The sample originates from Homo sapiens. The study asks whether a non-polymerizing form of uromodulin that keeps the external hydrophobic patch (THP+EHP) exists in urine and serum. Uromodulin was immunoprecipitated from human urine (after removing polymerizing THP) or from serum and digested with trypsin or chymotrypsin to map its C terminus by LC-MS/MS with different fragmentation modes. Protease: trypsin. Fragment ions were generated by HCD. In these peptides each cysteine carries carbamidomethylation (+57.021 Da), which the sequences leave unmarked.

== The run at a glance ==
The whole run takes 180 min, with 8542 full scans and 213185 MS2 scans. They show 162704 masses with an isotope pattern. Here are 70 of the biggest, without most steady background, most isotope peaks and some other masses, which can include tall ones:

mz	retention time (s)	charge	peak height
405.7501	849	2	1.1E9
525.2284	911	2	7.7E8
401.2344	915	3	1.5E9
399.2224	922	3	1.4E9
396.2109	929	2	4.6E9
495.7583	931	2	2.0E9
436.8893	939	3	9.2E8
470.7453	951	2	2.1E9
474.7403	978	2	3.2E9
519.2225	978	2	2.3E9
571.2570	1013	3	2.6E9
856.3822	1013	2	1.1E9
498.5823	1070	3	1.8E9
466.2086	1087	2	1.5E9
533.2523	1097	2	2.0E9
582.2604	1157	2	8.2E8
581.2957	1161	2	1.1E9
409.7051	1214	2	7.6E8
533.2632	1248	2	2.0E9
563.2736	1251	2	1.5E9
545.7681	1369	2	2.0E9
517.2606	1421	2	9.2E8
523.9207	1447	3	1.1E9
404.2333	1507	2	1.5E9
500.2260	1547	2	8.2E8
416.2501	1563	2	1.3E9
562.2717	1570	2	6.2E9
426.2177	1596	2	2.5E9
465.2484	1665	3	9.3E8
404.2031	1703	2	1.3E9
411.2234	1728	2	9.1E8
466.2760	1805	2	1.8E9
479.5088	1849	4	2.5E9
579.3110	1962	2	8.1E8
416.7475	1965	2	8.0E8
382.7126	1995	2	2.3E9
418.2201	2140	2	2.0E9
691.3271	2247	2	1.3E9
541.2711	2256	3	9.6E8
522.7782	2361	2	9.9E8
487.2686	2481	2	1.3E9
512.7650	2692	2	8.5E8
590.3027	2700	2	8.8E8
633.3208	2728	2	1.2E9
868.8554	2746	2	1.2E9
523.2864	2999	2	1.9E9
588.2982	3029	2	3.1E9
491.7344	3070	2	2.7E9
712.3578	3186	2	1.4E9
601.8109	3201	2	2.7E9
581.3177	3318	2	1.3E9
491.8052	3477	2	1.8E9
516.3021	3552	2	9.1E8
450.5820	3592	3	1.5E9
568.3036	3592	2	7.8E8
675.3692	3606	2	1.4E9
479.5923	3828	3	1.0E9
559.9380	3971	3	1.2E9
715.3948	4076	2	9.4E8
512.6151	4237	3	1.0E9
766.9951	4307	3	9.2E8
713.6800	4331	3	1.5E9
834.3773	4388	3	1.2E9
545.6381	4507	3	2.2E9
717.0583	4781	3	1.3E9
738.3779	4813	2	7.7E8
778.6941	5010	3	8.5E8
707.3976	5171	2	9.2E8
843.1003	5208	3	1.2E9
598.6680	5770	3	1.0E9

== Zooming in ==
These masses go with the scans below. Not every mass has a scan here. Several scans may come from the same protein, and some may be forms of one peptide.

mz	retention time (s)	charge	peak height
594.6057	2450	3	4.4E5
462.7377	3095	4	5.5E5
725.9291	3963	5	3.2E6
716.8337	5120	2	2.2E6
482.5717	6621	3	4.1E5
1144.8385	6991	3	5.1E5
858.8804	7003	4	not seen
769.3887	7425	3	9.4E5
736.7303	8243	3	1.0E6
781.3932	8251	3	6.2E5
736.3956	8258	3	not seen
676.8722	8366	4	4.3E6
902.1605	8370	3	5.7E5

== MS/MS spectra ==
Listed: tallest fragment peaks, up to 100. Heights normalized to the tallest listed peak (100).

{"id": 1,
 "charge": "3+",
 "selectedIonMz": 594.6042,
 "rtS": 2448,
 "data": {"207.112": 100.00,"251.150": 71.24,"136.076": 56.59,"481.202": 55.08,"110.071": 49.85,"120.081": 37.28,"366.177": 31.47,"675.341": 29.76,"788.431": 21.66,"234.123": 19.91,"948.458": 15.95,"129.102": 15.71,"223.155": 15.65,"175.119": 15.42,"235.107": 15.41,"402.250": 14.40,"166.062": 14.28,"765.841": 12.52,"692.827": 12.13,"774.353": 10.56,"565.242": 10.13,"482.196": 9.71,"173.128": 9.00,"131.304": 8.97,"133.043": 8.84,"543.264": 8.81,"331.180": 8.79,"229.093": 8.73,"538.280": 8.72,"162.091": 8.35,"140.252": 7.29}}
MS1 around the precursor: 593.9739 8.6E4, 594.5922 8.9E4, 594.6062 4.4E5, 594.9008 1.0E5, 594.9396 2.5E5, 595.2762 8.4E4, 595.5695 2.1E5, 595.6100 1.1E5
Proposed sequence: SFYANNHCIGTDLNR
Confidence in the match: 99%
Source protein: Carboxypeptidase B2 (CPB2, Q96IY4)
Marked peaks: 207.112 = a(2), 136.076 = Y immonium, 110.071 = H immonium, 120.081 = F immonium, 675.341 = y(6), 788.431 = y(7), 948.458 = y(8), 175.119 = y(1), 235.107 = b(2), 402.250 = y(3), 765.841 = y(13)-NH3++, 692.827 = y(12)++, 774.353 = y(13)++, 565.242 = b(5)-H2O, 133.043 = C(cam) immonium, 543.264 = y(9)++, 229.093 = internal-NN

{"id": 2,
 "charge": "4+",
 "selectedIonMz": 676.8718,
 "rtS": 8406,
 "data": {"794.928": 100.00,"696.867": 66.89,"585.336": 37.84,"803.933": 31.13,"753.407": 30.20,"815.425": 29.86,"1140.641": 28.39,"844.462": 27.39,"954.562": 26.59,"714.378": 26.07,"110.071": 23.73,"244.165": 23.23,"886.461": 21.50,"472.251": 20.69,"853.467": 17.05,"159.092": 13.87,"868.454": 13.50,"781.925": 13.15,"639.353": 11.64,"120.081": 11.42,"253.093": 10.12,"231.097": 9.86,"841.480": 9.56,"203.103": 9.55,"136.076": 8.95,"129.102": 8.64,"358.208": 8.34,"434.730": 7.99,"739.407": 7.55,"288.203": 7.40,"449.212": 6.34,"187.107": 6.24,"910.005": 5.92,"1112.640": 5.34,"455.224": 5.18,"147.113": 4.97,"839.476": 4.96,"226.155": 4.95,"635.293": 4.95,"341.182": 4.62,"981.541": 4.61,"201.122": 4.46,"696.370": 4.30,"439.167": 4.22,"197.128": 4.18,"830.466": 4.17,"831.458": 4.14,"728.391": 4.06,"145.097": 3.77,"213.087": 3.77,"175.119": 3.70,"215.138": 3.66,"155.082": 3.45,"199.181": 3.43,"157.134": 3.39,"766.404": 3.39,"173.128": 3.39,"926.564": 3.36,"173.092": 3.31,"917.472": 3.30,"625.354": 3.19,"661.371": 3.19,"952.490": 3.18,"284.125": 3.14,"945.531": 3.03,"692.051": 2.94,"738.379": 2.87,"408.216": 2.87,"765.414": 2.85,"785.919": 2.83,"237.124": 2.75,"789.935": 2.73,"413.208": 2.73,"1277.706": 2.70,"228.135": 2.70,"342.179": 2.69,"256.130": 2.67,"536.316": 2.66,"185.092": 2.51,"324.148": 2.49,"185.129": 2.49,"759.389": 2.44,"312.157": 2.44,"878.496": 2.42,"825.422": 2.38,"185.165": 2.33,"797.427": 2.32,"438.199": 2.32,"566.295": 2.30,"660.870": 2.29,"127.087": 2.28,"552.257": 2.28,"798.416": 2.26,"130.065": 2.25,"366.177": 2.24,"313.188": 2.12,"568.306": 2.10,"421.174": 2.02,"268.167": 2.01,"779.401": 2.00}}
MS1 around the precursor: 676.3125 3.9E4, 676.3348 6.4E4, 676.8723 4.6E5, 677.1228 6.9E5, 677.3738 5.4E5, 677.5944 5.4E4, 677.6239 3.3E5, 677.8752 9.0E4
Proposed sequence: LLDRETLLWHN[Deamidated]ITVIATEINNPK
Confidence in the match: 99%
Source protein: Cadherin-6 (CDH6, P55285)
Marked peaks: 794.928 = b(13)-H2O++, 696.867 = b(11)++, 585.336 = y(5), 803.933 = b(13)++, 753.407 = b(12)++, 815.425 = y(7), 1140.641 = b(9), 844.462 = b(14)-H2O++, 954.562 = b(8), 714.378 = y(6), 110.071 = H immonium, 244.165 = y(2), 886.461 = y(8), 472.251 = y(4), 853.467 = b(14)++, 159.092 = W immonium, 868.454 = y(8)-H2O, 639.353 = b(10)++, 253.093 = internal-HN[Deamidated], 231.097 = internal-ET, 841.480 = b(7), 203.103 = internal-ET-CO, 129.102 = y(1)-H2O, 358.208 = y(3), 434.730 = y(8)-H2O++, 910.005 = b(15)++, 1112.640 = a(9), 455.224 = y(4)-NH3, 147.113 = y(1), 226.155 = y(2)-H2O, 341.182 = y(3)-NH3, 981.541 = y(9)-H2O, 201.122 = internal-TV, 696.370 = y(6)-H2O, 197.128 = internal-TL-H2O, 728.391 = b(6), 145.097 = internal-AT-CO, 213.087 = internal-ET-H2O, 215.138 = internal-TL, 155.082 = internal-AT-H2O, 199.181 = a(2), 157.134 = internal-IA-CO, 173.128 = internal-TV-CO, 926.564 = a(8), 173.092 = internal-AT, 945.531 = b(16)++, 408.216 = y(7)++, 1277.706 = b(10), 228.135 = internal-IN, 342.179 = internal-INN, 324.148 = internal-WH, 185.129 = internal-IA, 552.257 = internal-LWHN[Deamidated], 366.177 = internal-HN[Deamidated]I, 568.306 = y(5)-NH3

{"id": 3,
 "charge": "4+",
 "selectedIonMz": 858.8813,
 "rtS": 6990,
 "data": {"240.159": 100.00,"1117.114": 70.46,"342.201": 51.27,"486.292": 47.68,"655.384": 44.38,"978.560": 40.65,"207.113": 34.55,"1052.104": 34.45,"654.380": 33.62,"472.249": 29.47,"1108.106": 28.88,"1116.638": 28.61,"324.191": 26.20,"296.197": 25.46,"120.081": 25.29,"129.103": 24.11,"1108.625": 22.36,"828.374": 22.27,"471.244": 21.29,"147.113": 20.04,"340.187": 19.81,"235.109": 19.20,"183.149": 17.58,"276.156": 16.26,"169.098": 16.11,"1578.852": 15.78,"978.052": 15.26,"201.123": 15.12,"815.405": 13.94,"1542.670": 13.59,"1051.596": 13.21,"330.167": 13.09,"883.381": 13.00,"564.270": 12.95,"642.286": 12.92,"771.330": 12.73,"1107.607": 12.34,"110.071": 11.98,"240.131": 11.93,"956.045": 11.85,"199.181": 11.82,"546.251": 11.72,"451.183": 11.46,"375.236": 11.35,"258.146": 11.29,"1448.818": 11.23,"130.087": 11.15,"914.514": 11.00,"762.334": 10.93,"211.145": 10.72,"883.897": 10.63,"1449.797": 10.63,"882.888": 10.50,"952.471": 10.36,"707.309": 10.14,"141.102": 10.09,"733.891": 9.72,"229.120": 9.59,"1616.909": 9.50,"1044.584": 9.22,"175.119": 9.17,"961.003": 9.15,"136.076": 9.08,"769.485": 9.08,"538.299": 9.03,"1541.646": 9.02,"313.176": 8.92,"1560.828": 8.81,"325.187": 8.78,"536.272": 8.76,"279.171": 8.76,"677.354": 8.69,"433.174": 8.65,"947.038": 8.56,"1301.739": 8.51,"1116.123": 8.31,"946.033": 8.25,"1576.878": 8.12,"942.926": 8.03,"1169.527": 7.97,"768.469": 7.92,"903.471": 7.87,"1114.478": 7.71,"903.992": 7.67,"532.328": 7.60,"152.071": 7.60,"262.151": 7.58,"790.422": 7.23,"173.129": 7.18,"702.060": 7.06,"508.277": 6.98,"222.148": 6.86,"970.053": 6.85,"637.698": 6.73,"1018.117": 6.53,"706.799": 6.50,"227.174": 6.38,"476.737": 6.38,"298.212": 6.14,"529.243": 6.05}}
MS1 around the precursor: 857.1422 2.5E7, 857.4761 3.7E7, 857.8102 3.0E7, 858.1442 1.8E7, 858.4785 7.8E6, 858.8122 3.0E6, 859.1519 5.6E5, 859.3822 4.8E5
Proposed sequence: SFTDLLLDDGQDNNTQ[Deamidated]IEEDTDHNYYISR
Confidence in the match: 30%
Alternatives: SFTDLLLDDGQDN[Deamidated]NTQIEEDTDHNYYISR (prob. 30%); SFTDLLLDDGQDNN[Deamidated]TQIEEDTDHNYYISR (prob. 25%)
Source protein: Plexin domain-containing protein 2 (PLXDC2, Q6UX71)
Marked peaks under the best match: 207.113 = a(2), 120.081 = F immonium, 235.109 = b(2), 815.405 = y(6), 883.381 = y(14)-H2O++, 564.270 = b(5), 642.286 = y(10)++, 771.330 = y(12)++, 110.071 = H immonium, 546.251 = b(5)-H2O, 451.183 = b(4), 375.236 = y(3), 762.334 = y(12)-H2O++, 952.471 = y(7), 175.119 = y(1), 136.076 = Y immonium, 538.299 = y(4), 1541.646 = y(12), 536.272 = a(5), 677.354 = b(6), 433.174 = b(4)-H2O, 942.926 = y(15)++, 1114.478 = y(18)++, 262.151 = y(2), 790.422 = b(7), 706.799 = y(11)++, 476.737 = y(7)++

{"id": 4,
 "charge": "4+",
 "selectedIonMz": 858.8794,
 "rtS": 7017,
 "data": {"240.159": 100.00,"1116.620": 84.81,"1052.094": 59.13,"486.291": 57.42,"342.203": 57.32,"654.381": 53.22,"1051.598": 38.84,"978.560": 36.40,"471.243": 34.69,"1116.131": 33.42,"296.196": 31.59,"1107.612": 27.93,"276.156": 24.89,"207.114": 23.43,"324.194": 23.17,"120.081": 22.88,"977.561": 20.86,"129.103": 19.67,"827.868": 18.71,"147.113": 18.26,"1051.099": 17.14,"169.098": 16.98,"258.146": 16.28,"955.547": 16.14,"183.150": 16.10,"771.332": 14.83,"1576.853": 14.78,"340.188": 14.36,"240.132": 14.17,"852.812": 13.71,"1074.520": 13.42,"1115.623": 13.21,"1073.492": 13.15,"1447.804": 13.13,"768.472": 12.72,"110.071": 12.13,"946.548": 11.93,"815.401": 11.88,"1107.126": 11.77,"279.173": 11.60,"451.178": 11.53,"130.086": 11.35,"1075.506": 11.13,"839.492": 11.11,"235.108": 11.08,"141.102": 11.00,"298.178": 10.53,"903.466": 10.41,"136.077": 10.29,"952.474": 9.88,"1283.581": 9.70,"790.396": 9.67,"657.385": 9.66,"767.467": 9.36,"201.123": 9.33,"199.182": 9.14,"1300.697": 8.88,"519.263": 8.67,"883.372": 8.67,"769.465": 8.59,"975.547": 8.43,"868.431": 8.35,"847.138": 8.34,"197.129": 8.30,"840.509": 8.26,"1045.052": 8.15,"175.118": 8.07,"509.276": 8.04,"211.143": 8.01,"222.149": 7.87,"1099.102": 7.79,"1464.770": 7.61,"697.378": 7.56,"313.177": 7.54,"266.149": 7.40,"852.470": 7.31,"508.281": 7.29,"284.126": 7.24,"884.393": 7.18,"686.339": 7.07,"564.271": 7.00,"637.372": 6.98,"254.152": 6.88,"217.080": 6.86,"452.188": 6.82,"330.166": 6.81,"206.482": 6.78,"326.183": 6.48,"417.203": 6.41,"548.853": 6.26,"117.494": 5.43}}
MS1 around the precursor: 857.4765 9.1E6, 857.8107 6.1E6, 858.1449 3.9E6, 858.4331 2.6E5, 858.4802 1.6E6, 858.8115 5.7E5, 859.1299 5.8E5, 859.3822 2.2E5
Proposed sequence: SFTDLLLDDGQDN[Deamidated]NTQIEEDTDHNYYISR
Confidence in the match: 30%
Alternatives: SFTDLLLDDGQDNN[Deamidated]TQIEEDTDHNYYISR (prob. 25%); SFTDLLLDDGQDNNTQ[Deamidated]IEEDTDHNYYISR (prob. 10%); SFTDLLLDDGQ[Deamidated]DNNTQIEEDTDHNYYISR (prob. 10%)
Source protein: Plexin domain-containing protein 2 (PLXDC2, Q6UX71), if the peptide is right
Marked peaks under the best match: 207.114 = a(2), 120.081 = F immonium, 827.868 = y(13)++, 771.332 = y(12)++, 110.071 = H immonium, 815.401 = y(6), 451.178 = b(4), 235.108 = b(2), 136.077 = Y immonium, 952.474 = y(7), 1283.581 = y(10), 883.372 = y(14)-NH3++, 175.118 = y(1), 564.271 = b(5)

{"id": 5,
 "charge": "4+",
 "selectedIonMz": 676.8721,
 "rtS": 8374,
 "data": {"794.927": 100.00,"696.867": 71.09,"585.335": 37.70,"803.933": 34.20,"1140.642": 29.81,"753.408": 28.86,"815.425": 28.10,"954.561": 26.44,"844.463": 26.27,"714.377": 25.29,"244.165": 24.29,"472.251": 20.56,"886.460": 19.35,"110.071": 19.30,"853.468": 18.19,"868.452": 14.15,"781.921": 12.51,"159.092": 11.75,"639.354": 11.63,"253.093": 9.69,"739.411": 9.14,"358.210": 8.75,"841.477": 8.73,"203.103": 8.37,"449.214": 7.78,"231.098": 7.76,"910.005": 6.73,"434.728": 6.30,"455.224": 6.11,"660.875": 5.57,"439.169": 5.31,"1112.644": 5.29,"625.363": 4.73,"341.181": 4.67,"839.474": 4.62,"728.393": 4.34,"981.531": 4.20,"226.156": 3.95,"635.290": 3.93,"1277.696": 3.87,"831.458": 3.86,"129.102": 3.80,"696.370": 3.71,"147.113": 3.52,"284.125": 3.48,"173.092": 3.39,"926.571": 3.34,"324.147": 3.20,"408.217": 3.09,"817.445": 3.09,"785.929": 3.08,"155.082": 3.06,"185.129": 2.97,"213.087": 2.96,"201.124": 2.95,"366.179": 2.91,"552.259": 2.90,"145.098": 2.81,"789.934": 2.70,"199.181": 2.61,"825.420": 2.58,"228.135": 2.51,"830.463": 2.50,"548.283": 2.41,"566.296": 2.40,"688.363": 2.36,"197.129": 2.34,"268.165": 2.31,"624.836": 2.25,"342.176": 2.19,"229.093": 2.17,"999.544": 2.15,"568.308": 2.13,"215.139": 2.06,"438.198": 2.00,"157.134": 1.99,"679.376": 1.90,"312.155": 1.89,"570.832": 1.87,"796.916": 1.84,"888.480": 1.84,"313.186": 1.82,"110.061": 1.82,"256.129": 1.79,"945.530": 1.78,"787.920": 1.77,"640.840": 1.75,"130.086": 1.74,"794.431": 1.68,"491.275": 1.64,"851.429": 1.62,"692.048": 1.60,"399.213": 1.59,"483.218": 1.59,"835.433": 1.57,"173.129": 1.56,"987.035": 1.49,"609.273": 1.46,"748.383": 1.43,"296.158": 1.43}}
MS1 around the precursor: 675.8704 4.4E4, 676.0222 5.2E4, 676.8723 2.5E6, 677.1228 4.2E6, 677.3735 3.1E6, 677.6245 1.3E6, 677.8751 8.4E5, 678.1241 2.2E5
Same precursor as scan 2. The peaks in common include scan 2's y(2), y(3), y(4), y(5), y(6), y(7), y(7)++ and y(8).
Proposed sequence: LLDRETLLWHN[Deamidated]ITVIATEINNPK
Confidence in the match: 99%
Source protein: Cadherin-6 (CDH6, P55285)
Marked peaks: 794.927 = b(13)-H2O++, 696.867 = b(11)++, 585.335 = y(5), 803.933 = b(13)++, 1140.642 = b(9), 753.408 = b(12)++, 815.425 = y(7), 954.561 = b(8), 844.463 = b(14)-H2O++, 714.377 = y(6), 244.165 = y(2), 472.251 = y(4), 886.460 = y(8), 110.071 = H immonium, 853.468 = b(14)++, 868.452 = y(8)-H2O, 159.092 = W immonium, 639.354 = b(10)++, 253.093 = internal-HN[Deamidated], 358.210 = y(3), 841.477 = b(7), 203.103 = internal-ET-CO, 231.098 = internal-ET, 910.005 = b(15)++, 434.728 = y(8)-H2O++, 455.224 = y(4)-NH3, 439.169 = internal-WHN[Deamidated], 1112.644 = a(9), 341.181 = y(3)-NH3, 728.393 = b(6), 981.531 = y(9)-H2O, 226.156 = y(2)-H2O, 1277.696 = b(10), 129.102 = y(1)-H2O, 696.370 = y(6)-H2O, 147.113 = y(1), 173.092 = internal-AT, 926.571 = a(8), 324.147 = internal-WH, 408.217 = y(7)++, 155.082 = internal-AT-H2O, 185.129 = internal-IA, 213.087 = internal-ET-H2O, 201.124 = internal-TV, 366.179 = internal-HN[Deamidated]I, 552.259 = internal-LWHN[Deamidated], 145.098 = internal-AT-CO, 199.181 = a(2), 228.135 = internal-IN, 197.129 = internal-TL-H2O, 342.176 = internal-INN, 229.093 = internal-NN, 999.544 = y(9), 568.308 = y(5)-NH3, 215.139 = internal-TL, 157.134 = internal-IA-CO, 945.530 = b(16)++, 130.086 = y(1)-NH3, 491.275 = y(9)-H2O++, 399.213 = y(7)-H2O++, 173.129 = internal-TV-CO

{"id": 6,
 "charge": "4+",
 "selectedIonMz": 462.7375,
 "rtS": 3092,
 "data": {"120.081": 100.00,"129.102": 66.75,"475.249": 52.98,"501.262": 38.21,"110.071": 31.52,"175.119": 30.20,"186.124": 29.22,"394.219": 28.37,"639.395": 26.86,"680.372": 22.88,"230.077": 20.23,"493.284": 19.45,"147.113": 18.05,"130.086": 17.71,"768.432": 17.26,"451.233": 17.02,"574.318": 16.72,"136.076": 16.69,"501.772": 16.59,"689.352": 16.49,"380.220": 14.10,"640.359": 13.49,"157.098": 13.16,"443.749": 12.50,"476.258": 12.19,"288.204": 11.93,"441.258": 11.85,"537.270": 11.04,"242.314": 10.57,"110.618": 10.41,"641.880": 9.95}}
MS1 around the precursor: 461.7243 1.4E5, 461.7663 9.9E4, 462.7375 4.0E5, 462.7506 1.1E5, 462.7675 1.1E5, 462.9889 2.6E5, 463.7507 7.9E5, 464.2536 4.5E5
Proposed sequence: KQVHFFVN[Deamidated]ASDVDNVK
Confidence in the match: 90%
Source protein: Carboxypeptidase B2 (CPB2, Q96IY4)
Marked peaks: 120.081 = b(2)-H2O++, 129.102 = y(1)-H2O, 475.249 = y(4), 501.262 = b(8)++, 110.071 = H immonium, 394.219 = b(6)++, 230.077 = internal-DN, 493.284 = b(4), 147.113 = y(1), 130.086 = y(1)-NH3, 574.318 = y(5), 689.352 = y(6), 640.359 = b(5), 443.749 = b(7)++, 476.258 = b(4)-NH3

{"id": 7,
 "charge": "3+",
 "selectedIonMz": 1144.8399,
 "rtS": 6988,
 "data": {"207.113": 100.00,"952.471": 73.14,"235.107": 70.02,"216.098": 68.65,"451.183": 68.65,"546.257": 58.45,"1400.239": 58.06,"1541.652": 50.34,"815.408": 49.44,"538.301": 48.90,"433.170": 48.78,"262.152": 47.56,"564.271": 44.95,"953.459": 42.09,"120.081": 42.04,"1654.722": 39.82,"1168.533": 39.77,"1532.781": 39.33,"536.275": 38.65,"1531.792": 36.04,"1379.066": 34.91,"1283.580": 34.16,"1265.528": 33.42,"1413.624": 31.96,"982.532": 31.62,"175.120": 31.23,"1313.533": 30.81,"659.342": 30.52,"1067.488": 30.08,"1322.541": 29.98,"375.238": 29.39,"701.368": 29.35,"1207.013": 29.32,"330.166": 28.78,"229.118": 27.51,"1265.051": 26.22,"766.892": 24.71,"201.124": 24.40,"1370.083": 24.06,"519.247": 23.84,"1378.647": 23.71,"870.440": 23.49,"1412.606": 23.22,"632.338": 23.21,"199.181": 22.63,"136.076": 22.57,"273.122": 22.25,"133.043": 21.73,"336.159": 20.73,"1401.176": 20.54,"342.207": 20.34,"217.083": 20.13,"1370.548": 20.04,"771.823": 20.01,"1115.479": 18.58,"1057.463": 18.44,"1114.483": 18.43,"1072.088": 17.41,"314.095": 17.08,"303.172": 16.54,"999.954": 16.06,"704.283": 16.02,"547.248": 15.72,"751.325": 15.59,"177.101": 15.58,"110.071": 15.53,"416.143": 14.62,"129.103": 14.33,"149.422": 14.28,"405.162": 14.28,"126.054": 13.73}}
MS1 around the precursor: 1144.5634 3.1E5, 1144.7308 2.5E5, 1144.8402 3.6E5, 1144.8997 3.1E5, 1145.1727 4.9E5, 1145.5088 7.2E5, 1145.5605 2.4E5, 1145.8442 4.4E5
Proposed sequence: SFTDLLLDDGQDNN[Deamidated]TQIEEDTDHNYYISR
Confidence in the match: 55%
Alternatives: SFTDLLLDDGQDN[Deamidated]NTQIEEDTDHNYYISR (prob. 30%); SFTDLLLDDGQDNNTQ[Deamidated]IEEDTDHNYYISR (prob. 10%)
Source protein: Plexin domain-containing protein 2 (PLXDC2, Q6UX71)
Marked peaks under the best match: 207.113 = a(2), 952.471 = y(7), 235.107 = b(2), 451.183 = b(4), 546.257 = b(5)-H2O, 1541.652 = y(12), 815.408 = y(6), 538.301 = y(4), 433.170 = b(4)-H2O, 262.152 = y(2), 564.271 = b(5), 120.081 = F immonium, 1654.722 = y(13), 1168.533 = y(9), 536.275 = a(5), 1283.580 = y(10), 175.120 = y(1), 1313.533 = y(22)-NH3++, 659.342 = b(6)-H2O, 1067.488 = y(8), 375.238 = y(3), 701.368 = y(5), 1207.013 = y(20)++, 330.166 = internal-TDL, 229.118 = internal-DL, 201.124 = internal-IS, 1370.083 = y(23)-NH3++, 1412.606 = y(11), 136.076 = Y immonium, 336.159 = b(3), 342.207 = internal-DLL, 217.083 = internal-TD, 1114.483 = y(18)++, 999.954 = y(16)++, 110.071 = H immonium, 416.143 = internal-DDGQ

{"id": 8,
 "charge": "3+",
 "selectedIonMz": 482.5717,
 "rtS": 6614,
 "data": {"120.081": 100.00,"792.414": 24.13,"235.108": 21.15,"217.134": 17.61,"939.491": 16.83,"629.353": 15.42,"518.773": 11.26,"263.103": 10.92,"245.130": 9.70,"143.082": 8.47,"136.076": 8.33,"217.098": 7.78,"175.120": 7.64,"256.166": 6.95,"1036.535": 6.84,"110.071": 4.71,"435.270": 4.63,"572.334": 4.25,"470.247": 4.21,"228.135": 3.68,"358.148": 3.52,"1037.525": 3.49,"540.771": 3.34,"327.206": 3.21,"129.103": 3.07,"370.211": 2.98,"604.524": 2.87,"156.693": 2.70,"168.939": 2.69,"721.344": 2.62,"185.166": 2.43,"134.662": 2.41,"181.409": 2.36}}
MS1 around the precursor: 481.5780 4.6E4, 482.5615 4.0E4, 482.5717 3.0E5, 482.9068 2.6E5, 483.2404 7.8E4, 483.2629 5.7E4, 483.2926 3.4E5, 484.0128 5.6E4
Proposed sequence: FDFPFYGHFLR
Confidence in the match: 99%
Source protein: Plexin domain-containing protein 2 (PLXDC2, Q6UX71)
Marked peaks: 120.081 = F immonium, 792.414 = y(6), 235.108 = a(2), 217.134 = internal-FP-CO, 939.491 = y(7), 629.353 = y(5), 518.773 = y(8)++, 263.103 = b(2), 245.130 = internal-FP, 136.076 = Y immonium, 175.120 = y(1), 1036.535 = y(8), 110.071 = H immonium, 435.270 = y(3), 572.334 = y(4), 470.247 = y(7)++

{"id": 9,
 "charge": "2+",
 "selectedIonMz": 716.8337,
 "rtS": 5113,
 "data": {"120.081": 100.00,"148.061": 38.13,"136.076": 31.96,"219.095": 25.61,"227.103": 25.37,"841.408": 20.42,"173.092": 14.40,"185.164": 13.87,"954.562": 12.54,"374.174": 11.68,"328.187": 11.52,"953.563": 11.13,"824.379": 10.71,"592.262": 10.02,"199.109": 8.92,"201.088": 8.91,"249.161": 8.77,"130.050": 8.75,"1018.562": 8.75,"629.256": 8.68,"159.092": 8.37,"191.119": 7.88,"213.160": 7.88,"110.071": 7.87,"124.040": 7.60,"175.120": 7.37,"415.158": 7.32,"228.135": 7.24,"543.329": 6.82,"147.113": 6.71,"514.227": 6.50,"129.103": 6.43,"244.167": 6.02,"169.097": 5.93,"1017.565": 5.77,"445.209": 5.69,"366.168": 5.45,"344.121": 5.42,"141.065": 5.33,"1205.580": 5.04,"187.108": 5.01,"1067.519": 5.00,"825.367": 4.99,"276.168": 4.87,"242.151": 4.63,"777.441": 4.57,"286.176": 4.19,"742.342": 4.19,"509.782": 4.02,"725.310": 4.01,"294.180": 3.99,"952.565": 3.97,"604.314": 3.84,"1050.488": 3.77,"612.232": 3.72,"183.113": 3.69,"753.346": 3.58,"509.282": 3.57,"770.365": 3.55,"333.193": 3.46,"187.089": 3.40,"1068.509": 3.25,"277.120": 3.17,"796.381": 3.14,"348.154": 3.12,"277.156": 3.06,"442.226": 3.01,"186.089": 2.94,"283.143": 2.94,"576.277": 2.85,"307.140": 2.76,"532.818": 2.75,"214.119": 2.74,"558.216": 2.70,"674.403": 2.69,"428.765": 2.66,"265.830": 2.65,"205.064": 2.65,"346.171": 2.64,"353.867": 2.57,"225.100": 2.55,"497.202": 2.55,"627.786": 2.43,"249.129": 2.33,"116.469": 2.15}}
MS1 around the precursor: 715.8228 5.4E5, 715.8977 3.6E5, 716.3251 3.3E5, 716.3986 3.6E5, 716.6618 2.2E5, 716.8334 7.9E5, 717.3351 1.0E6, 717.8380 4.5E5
Proposed sequence: VLDVNDNAPEFAE
Confidence in the match: 99%
Source protein: Cadherin-6 (CDH6, P55285)
Marked peaks: 120.081 = F immonium, 148.061 = y(1), 219.095 = y(2), 227.103 = internal-PE, 841.408 = b(8), 185.164 = a(2), 374.174 = internal-PEF, 328.187 = b(3), 824.379 = b(8)-NH3, 592.262 = y(5), 199.109 = internal-PE-CO, 201.088 = y(2)-H2O, 130.050 = y(1)-H2O, 213.160 = b(2), 415.158 = internal-NDNA, 169.097 = internal-AP, 445.209 = internal-APEF, 366.168 = y(3), 344.121 = internal-NDN, 1067.519 = b(10), 1050.488 = b(10)-NH3, 753.346 = b(7)-NH3, 770.365 = b(7), 277.120 = internal-EF, 348.154 = y(3)-H2O, 186.089 = internal-NA, 214.119 = internal-VN

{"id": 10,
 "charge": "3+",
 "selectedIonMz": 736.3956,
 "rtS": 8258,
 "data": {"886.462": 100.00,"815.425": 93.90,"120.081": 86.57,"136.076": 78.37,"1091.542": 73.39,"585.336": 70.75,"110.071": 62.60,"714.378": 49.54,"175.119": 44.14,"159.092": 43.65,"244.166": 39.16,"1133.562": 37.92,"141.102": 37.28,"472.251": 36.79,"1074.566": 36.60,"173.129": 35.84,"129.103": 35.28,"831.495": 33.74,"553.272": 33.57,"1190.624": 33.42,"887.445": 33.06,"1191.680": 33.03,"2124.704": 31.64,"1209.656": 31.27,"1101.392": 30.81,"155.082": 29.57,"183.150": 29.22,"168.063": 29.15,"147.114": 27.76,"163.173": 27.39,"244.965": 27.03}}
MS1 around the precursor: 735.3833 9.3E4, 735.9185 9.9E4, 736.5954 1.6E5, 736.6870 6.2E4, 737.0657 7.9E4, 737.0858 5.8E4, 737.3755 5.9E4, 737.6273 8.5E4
Compared with scan 2, this peptide measures about 497.29 Da lighter. The peaks in common include that scan's y(1), y(2), y(4), y(5), y(6), y(7) and y(8).
Proposed sequence: ETLLWHN[Deamidated]ITVIATEINNPK
Confidence in the match: 90%
Source protein: Cadherin-6 (CDH6, P55285)
Marked peaks: 886.462 = y(8), 815.425 = y(7), 1091.542 = b(9)-H2O, 585.336 = y(5), 110.071 = H immonium, 714.378 = y(6), 159.092 = W immonium, 244.166 = y(2), 472.251 = y(4), 129.103 = y(1)-H2O, 1190.624 = b(10)-H2O, 147.114 = y(1)

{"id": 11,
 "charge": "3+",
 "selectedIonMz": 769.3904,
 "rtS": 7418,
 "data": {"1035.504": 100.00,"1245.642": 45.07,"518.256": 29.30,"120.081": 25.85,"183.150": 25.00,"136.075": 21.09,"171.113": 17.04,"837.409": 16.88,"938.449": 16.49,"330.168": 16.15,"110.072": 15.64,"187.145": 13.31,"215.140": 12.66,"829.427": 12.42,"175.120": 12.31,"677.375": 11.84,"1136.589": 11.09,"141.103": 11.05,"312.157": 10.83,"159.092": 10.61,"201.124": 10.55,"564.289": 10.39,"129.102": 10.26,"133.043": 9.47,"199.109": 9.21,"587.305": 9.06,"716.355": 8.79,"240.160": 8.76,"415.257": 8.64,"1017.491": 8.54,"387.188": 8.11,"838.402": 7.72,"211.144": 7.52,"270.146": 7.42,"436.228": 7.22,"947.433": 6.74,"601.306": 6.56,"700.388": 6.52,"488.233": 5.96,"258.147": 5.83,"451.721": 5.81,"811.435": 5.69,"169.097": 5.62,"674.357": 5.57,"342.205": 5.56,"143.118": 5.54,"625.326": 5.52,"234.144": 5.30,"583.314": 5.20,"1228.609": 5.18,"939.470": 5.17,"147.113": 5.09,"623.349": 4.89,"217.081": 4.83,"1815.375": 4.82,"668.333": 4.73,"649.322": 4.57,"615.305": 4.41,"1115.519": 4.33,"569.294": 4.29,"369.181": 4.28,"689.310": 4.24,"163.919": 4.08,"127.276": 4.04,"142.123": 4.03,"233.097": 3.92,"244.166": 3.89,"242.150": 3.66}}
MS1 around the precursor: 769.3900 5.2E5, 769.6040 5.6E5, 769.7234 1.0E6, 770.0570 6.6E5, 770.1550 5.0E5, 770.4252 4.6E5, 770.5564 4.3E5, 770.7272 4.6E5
Proposed sequence: ITN[Deamidated]ISAVEMTPLPTCLQFNR
Confidence in the match: 99%
Source protein: Plexin domain-containing protein 2 (PLXDC2, Q6UX71)
Marked peaks: 1035.504 = y(8), 1245.642 = y(10), 518.256 = y(8)++, 120.081 = F immonium, 183.150 = internal-PL-CO, 171.113 = internal-AV, 837.409 = y(6), 938.449 = y(7), 330.168 = b(3), 187.145 = a(2), 215.140 = b(2), 829.427 = b(8), 175.120 = y(1), 677.375 = y(5), 312.157 = b(3)-H2O, 201.124 = internal-IS, 564.289 = y(4), 133.043 = C(cam) immonium, 199.109 = internal-TP, 1017.491 = y(8)-H2O, 387.188 = internal-N[Deamidated]ISA, 211.144 = internal-PL, 436.228 = y(3), 700.388 = b(7), 258.147 = internal-SAV, 143.118 = internal-AV-CO, 583.314 = b(6)-H2O, 1228.609 = y(10)-NH3, 217.081 = internal-TN[Deamidated], 233.097 = internal-MT, 242.150 = internal-LQ

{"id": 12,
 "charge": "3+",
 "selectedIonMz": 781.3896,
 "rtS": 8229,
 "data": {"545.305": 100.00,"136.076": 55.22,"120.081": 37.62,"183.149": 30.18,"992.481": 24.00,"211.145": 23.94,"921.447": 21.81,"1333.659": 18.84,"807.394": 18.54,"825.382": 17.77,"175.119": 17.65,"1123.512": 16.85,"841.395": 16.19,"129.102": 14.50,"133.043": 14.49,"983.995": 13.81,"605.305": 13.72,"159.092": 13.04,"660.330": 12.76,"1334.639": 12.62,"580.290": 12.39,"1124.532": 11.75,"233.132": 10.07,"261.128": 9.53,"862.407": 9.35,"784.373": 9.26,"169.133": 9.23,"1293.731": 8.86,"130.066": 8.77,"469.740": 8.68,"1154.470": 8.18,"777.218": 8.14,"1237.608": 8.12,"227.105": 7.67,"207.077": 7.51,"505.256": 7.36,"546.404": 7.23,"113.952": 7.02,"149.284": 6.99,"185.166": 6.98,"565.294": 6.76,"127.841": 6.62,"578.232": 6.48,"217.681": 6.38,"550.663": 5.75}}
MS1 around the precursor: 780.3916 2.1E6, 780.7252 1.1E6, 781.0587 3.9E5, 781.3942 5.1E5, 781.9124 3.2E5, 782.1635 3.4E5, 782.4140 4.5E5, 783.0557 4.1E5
Proposed sequence: M[Oxidation]LTATQYIAPLMANFDPSVSR
Confidence in the match: 99%
Source protein: Plexin domain-containing protein 2 (PLXDC2, Q6UX71)
Marked peaks: 545.305 = y(5), 136.076 = Y immonium, 120.081 = F immonium, 183.149 = internal-PL-CO, 992.481 = y(9), 211.145 = internal-PL, 921.447 = y(8), 1333.659 = y(12), 807.394 = y(7), 825.382 = b(7), 175.119 = y(1), 1123.512 = y(10), 660.330 = y(6), 233.132 = a(2), 261.128 = b(2)

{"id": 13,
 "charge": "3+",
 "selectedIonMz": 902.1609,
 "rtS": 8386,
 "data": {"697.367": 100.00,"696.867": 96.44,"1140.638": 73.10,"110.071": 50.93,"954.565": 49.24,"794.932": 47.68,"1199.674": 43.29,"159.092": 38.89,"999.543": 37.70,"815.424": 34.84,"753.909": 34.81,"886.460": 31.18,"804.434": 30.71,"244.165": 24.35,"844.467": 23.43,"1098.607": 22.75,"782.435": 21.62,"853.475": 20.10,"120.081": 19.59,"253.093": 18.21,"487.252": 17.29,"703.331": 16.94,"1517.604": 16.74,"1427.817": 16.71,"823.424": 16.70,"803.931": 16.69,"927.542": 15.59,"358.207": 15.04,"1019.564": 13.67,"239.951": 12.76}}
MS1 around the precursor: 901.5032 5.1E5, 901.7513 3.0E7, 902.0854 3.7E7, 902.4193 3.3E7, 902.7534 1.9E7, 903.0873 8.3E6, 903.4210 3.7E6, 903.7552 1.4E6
Same neutral mass as scan 5, in a different charge state and at about the same time. Shared peaks include that scan's b(11)++, b(13)++, b(14)++, y(2), y(3), y(7), y(8) and y(9).
Proposed sequence: LLDRETLLWHN[Deamidated]ITVIATEINNPK
Confidence in the match: 85%
Source protein: Cadherin-6 (CDH6, P55285)
Marked peaks: 697.367 = b(11)++ M+1, 696.867 = b(11)++, 1140.638 = b(9), 110.071 = H immonium, 954.565 = b(8), 794.932 = b(13)-H2O++, 159.092 = W immonium, 999.543 = y(9), 815.424 = y(7), 886.460 = y(8), 804.434 = b(13)++ M+1, 244.165 = y(2), 844.467 = b(14)-H2O++, 1098.607 = y(10), 853.475 = b(14)++, 253.093 = internal-HN[Deamidated], 803.931 = b(13)++, 358.207 = y(3)

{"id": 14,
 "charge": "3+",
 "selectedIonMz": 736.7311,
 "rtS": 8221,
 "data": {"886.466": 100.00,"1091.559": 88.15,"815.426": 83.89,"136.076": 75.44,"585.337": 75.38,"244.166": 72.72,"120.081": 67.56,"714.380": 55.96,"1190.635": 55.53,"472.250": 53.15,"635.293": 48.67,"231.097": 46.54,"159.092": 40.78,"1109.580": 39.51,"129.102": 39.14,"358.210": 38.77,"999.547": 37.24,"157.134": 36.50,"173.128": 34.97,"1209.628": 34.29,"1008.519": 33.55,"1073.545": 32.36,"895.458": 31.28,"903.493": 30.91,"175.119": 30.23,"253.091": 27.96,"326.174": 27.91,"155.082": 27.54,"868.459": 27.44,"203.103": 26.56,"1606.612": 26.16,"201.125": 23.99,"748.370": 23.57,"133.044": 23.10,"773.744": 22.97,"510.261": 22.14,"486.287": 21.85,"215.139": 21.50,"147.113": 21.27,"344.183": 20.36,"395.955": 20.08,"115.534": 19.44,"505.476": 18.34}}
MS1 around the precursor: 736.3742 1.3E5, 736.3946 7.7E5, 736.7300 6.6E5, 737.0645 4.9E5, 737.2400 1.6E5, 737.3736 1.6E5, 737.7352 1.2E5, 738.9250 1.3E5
Proposed sequence: ETLLWHN[Deamidated]ITVIATEINNPK isolated at M+1
Confidence in the match: 90%
Source protein: Cadherin-6 (CDH6, P55285)
Marked peaks: 886.466 = y(8), 1091.559 = b(9)-H2O, 815.426 = y(7), 585.337 = y(5), 244.166 = y(2), 714.380 = y(6), 1190.635 = b(10)-H2O, 472.250 = y(4), 231.097 = b(2), 159.092 = W immonium, 129.102 = y(1)-H2O, 358.210 = y(3), 999.547 = y(9), 173.128 = internal-TV-CO, 1008.519 = b(8), 326.174 = b(3)-H2O, 868.459 = b(15)++, 203.103 = a(2), 201.125 = internal-TV, 215.139 = internal-TL, 147.113 = y(1), 344.183 = b(3)

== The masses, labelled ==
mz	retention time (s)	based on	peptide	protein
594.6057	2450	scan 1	SFYANNHCIGTDLNR	CPB2
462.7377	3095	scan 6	KQVHFFVN[Deamidated]ASDVDNVK	CPB2
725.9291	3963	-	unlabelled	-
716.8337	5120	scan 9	VLDVNDNAPEFAE	CDH6
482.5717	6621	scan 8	FDFPFYGHFLR	PLXDC2
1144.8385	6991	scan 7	SFTDLLLDDGQDNN[Deamidated]TQIEEDTDHNYYISR (site uncertain)	PLXDC2
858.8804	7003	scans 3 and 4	SFTDLLLDDGQDNNTQ[Deamidated]IEEDTDHNYYISR (uncertain)	PLXDC2
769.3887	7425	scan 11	ITN[Deamidated]ISAVEMTPLPTCLQFNR	PLXDC2
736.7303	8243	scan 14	ETLLWHN[Deamidated]ITVIATEINNPK isolated at M+1	CDH6
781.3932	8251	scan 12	M[Oxidation]LTATQYIAPLMANFDPSVSR	PLXDC2
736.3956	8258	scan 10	ETLLWHN[Deamidated]ITVIATEINNPK	CDH6
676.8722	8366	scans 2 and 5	LLDRETLLWHN[Deamidated]ITVIATEINNPK	CDH6
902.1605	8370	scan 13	LLDRETLLWHN[Deamidated]ITVIATEINNPK	CDH6

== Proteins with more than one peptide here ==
- Scans 1 and 6: 2 peptides of Carboxypeptidase B2 (CPB2, Q96IY4). These scans cover residues 66-81 and 243-257 of its 423 residues.
- Scans 2, 5, 9, 10, 13 and 14: 3 peptides of Cadherin-6 (CDH6, P55285). These scans cover residues 445-467 and 478-490 of its 790 residues.
- Scans 3, 7, 8, 11 and 12: 4 peptides of Plexin domain-containing protein 2 (PLXDC2, Q6UX71). These scans cover residues 91-119, 163-173, 192-212 and 314-333 of its 529 residues. Scan 4 may belong here too.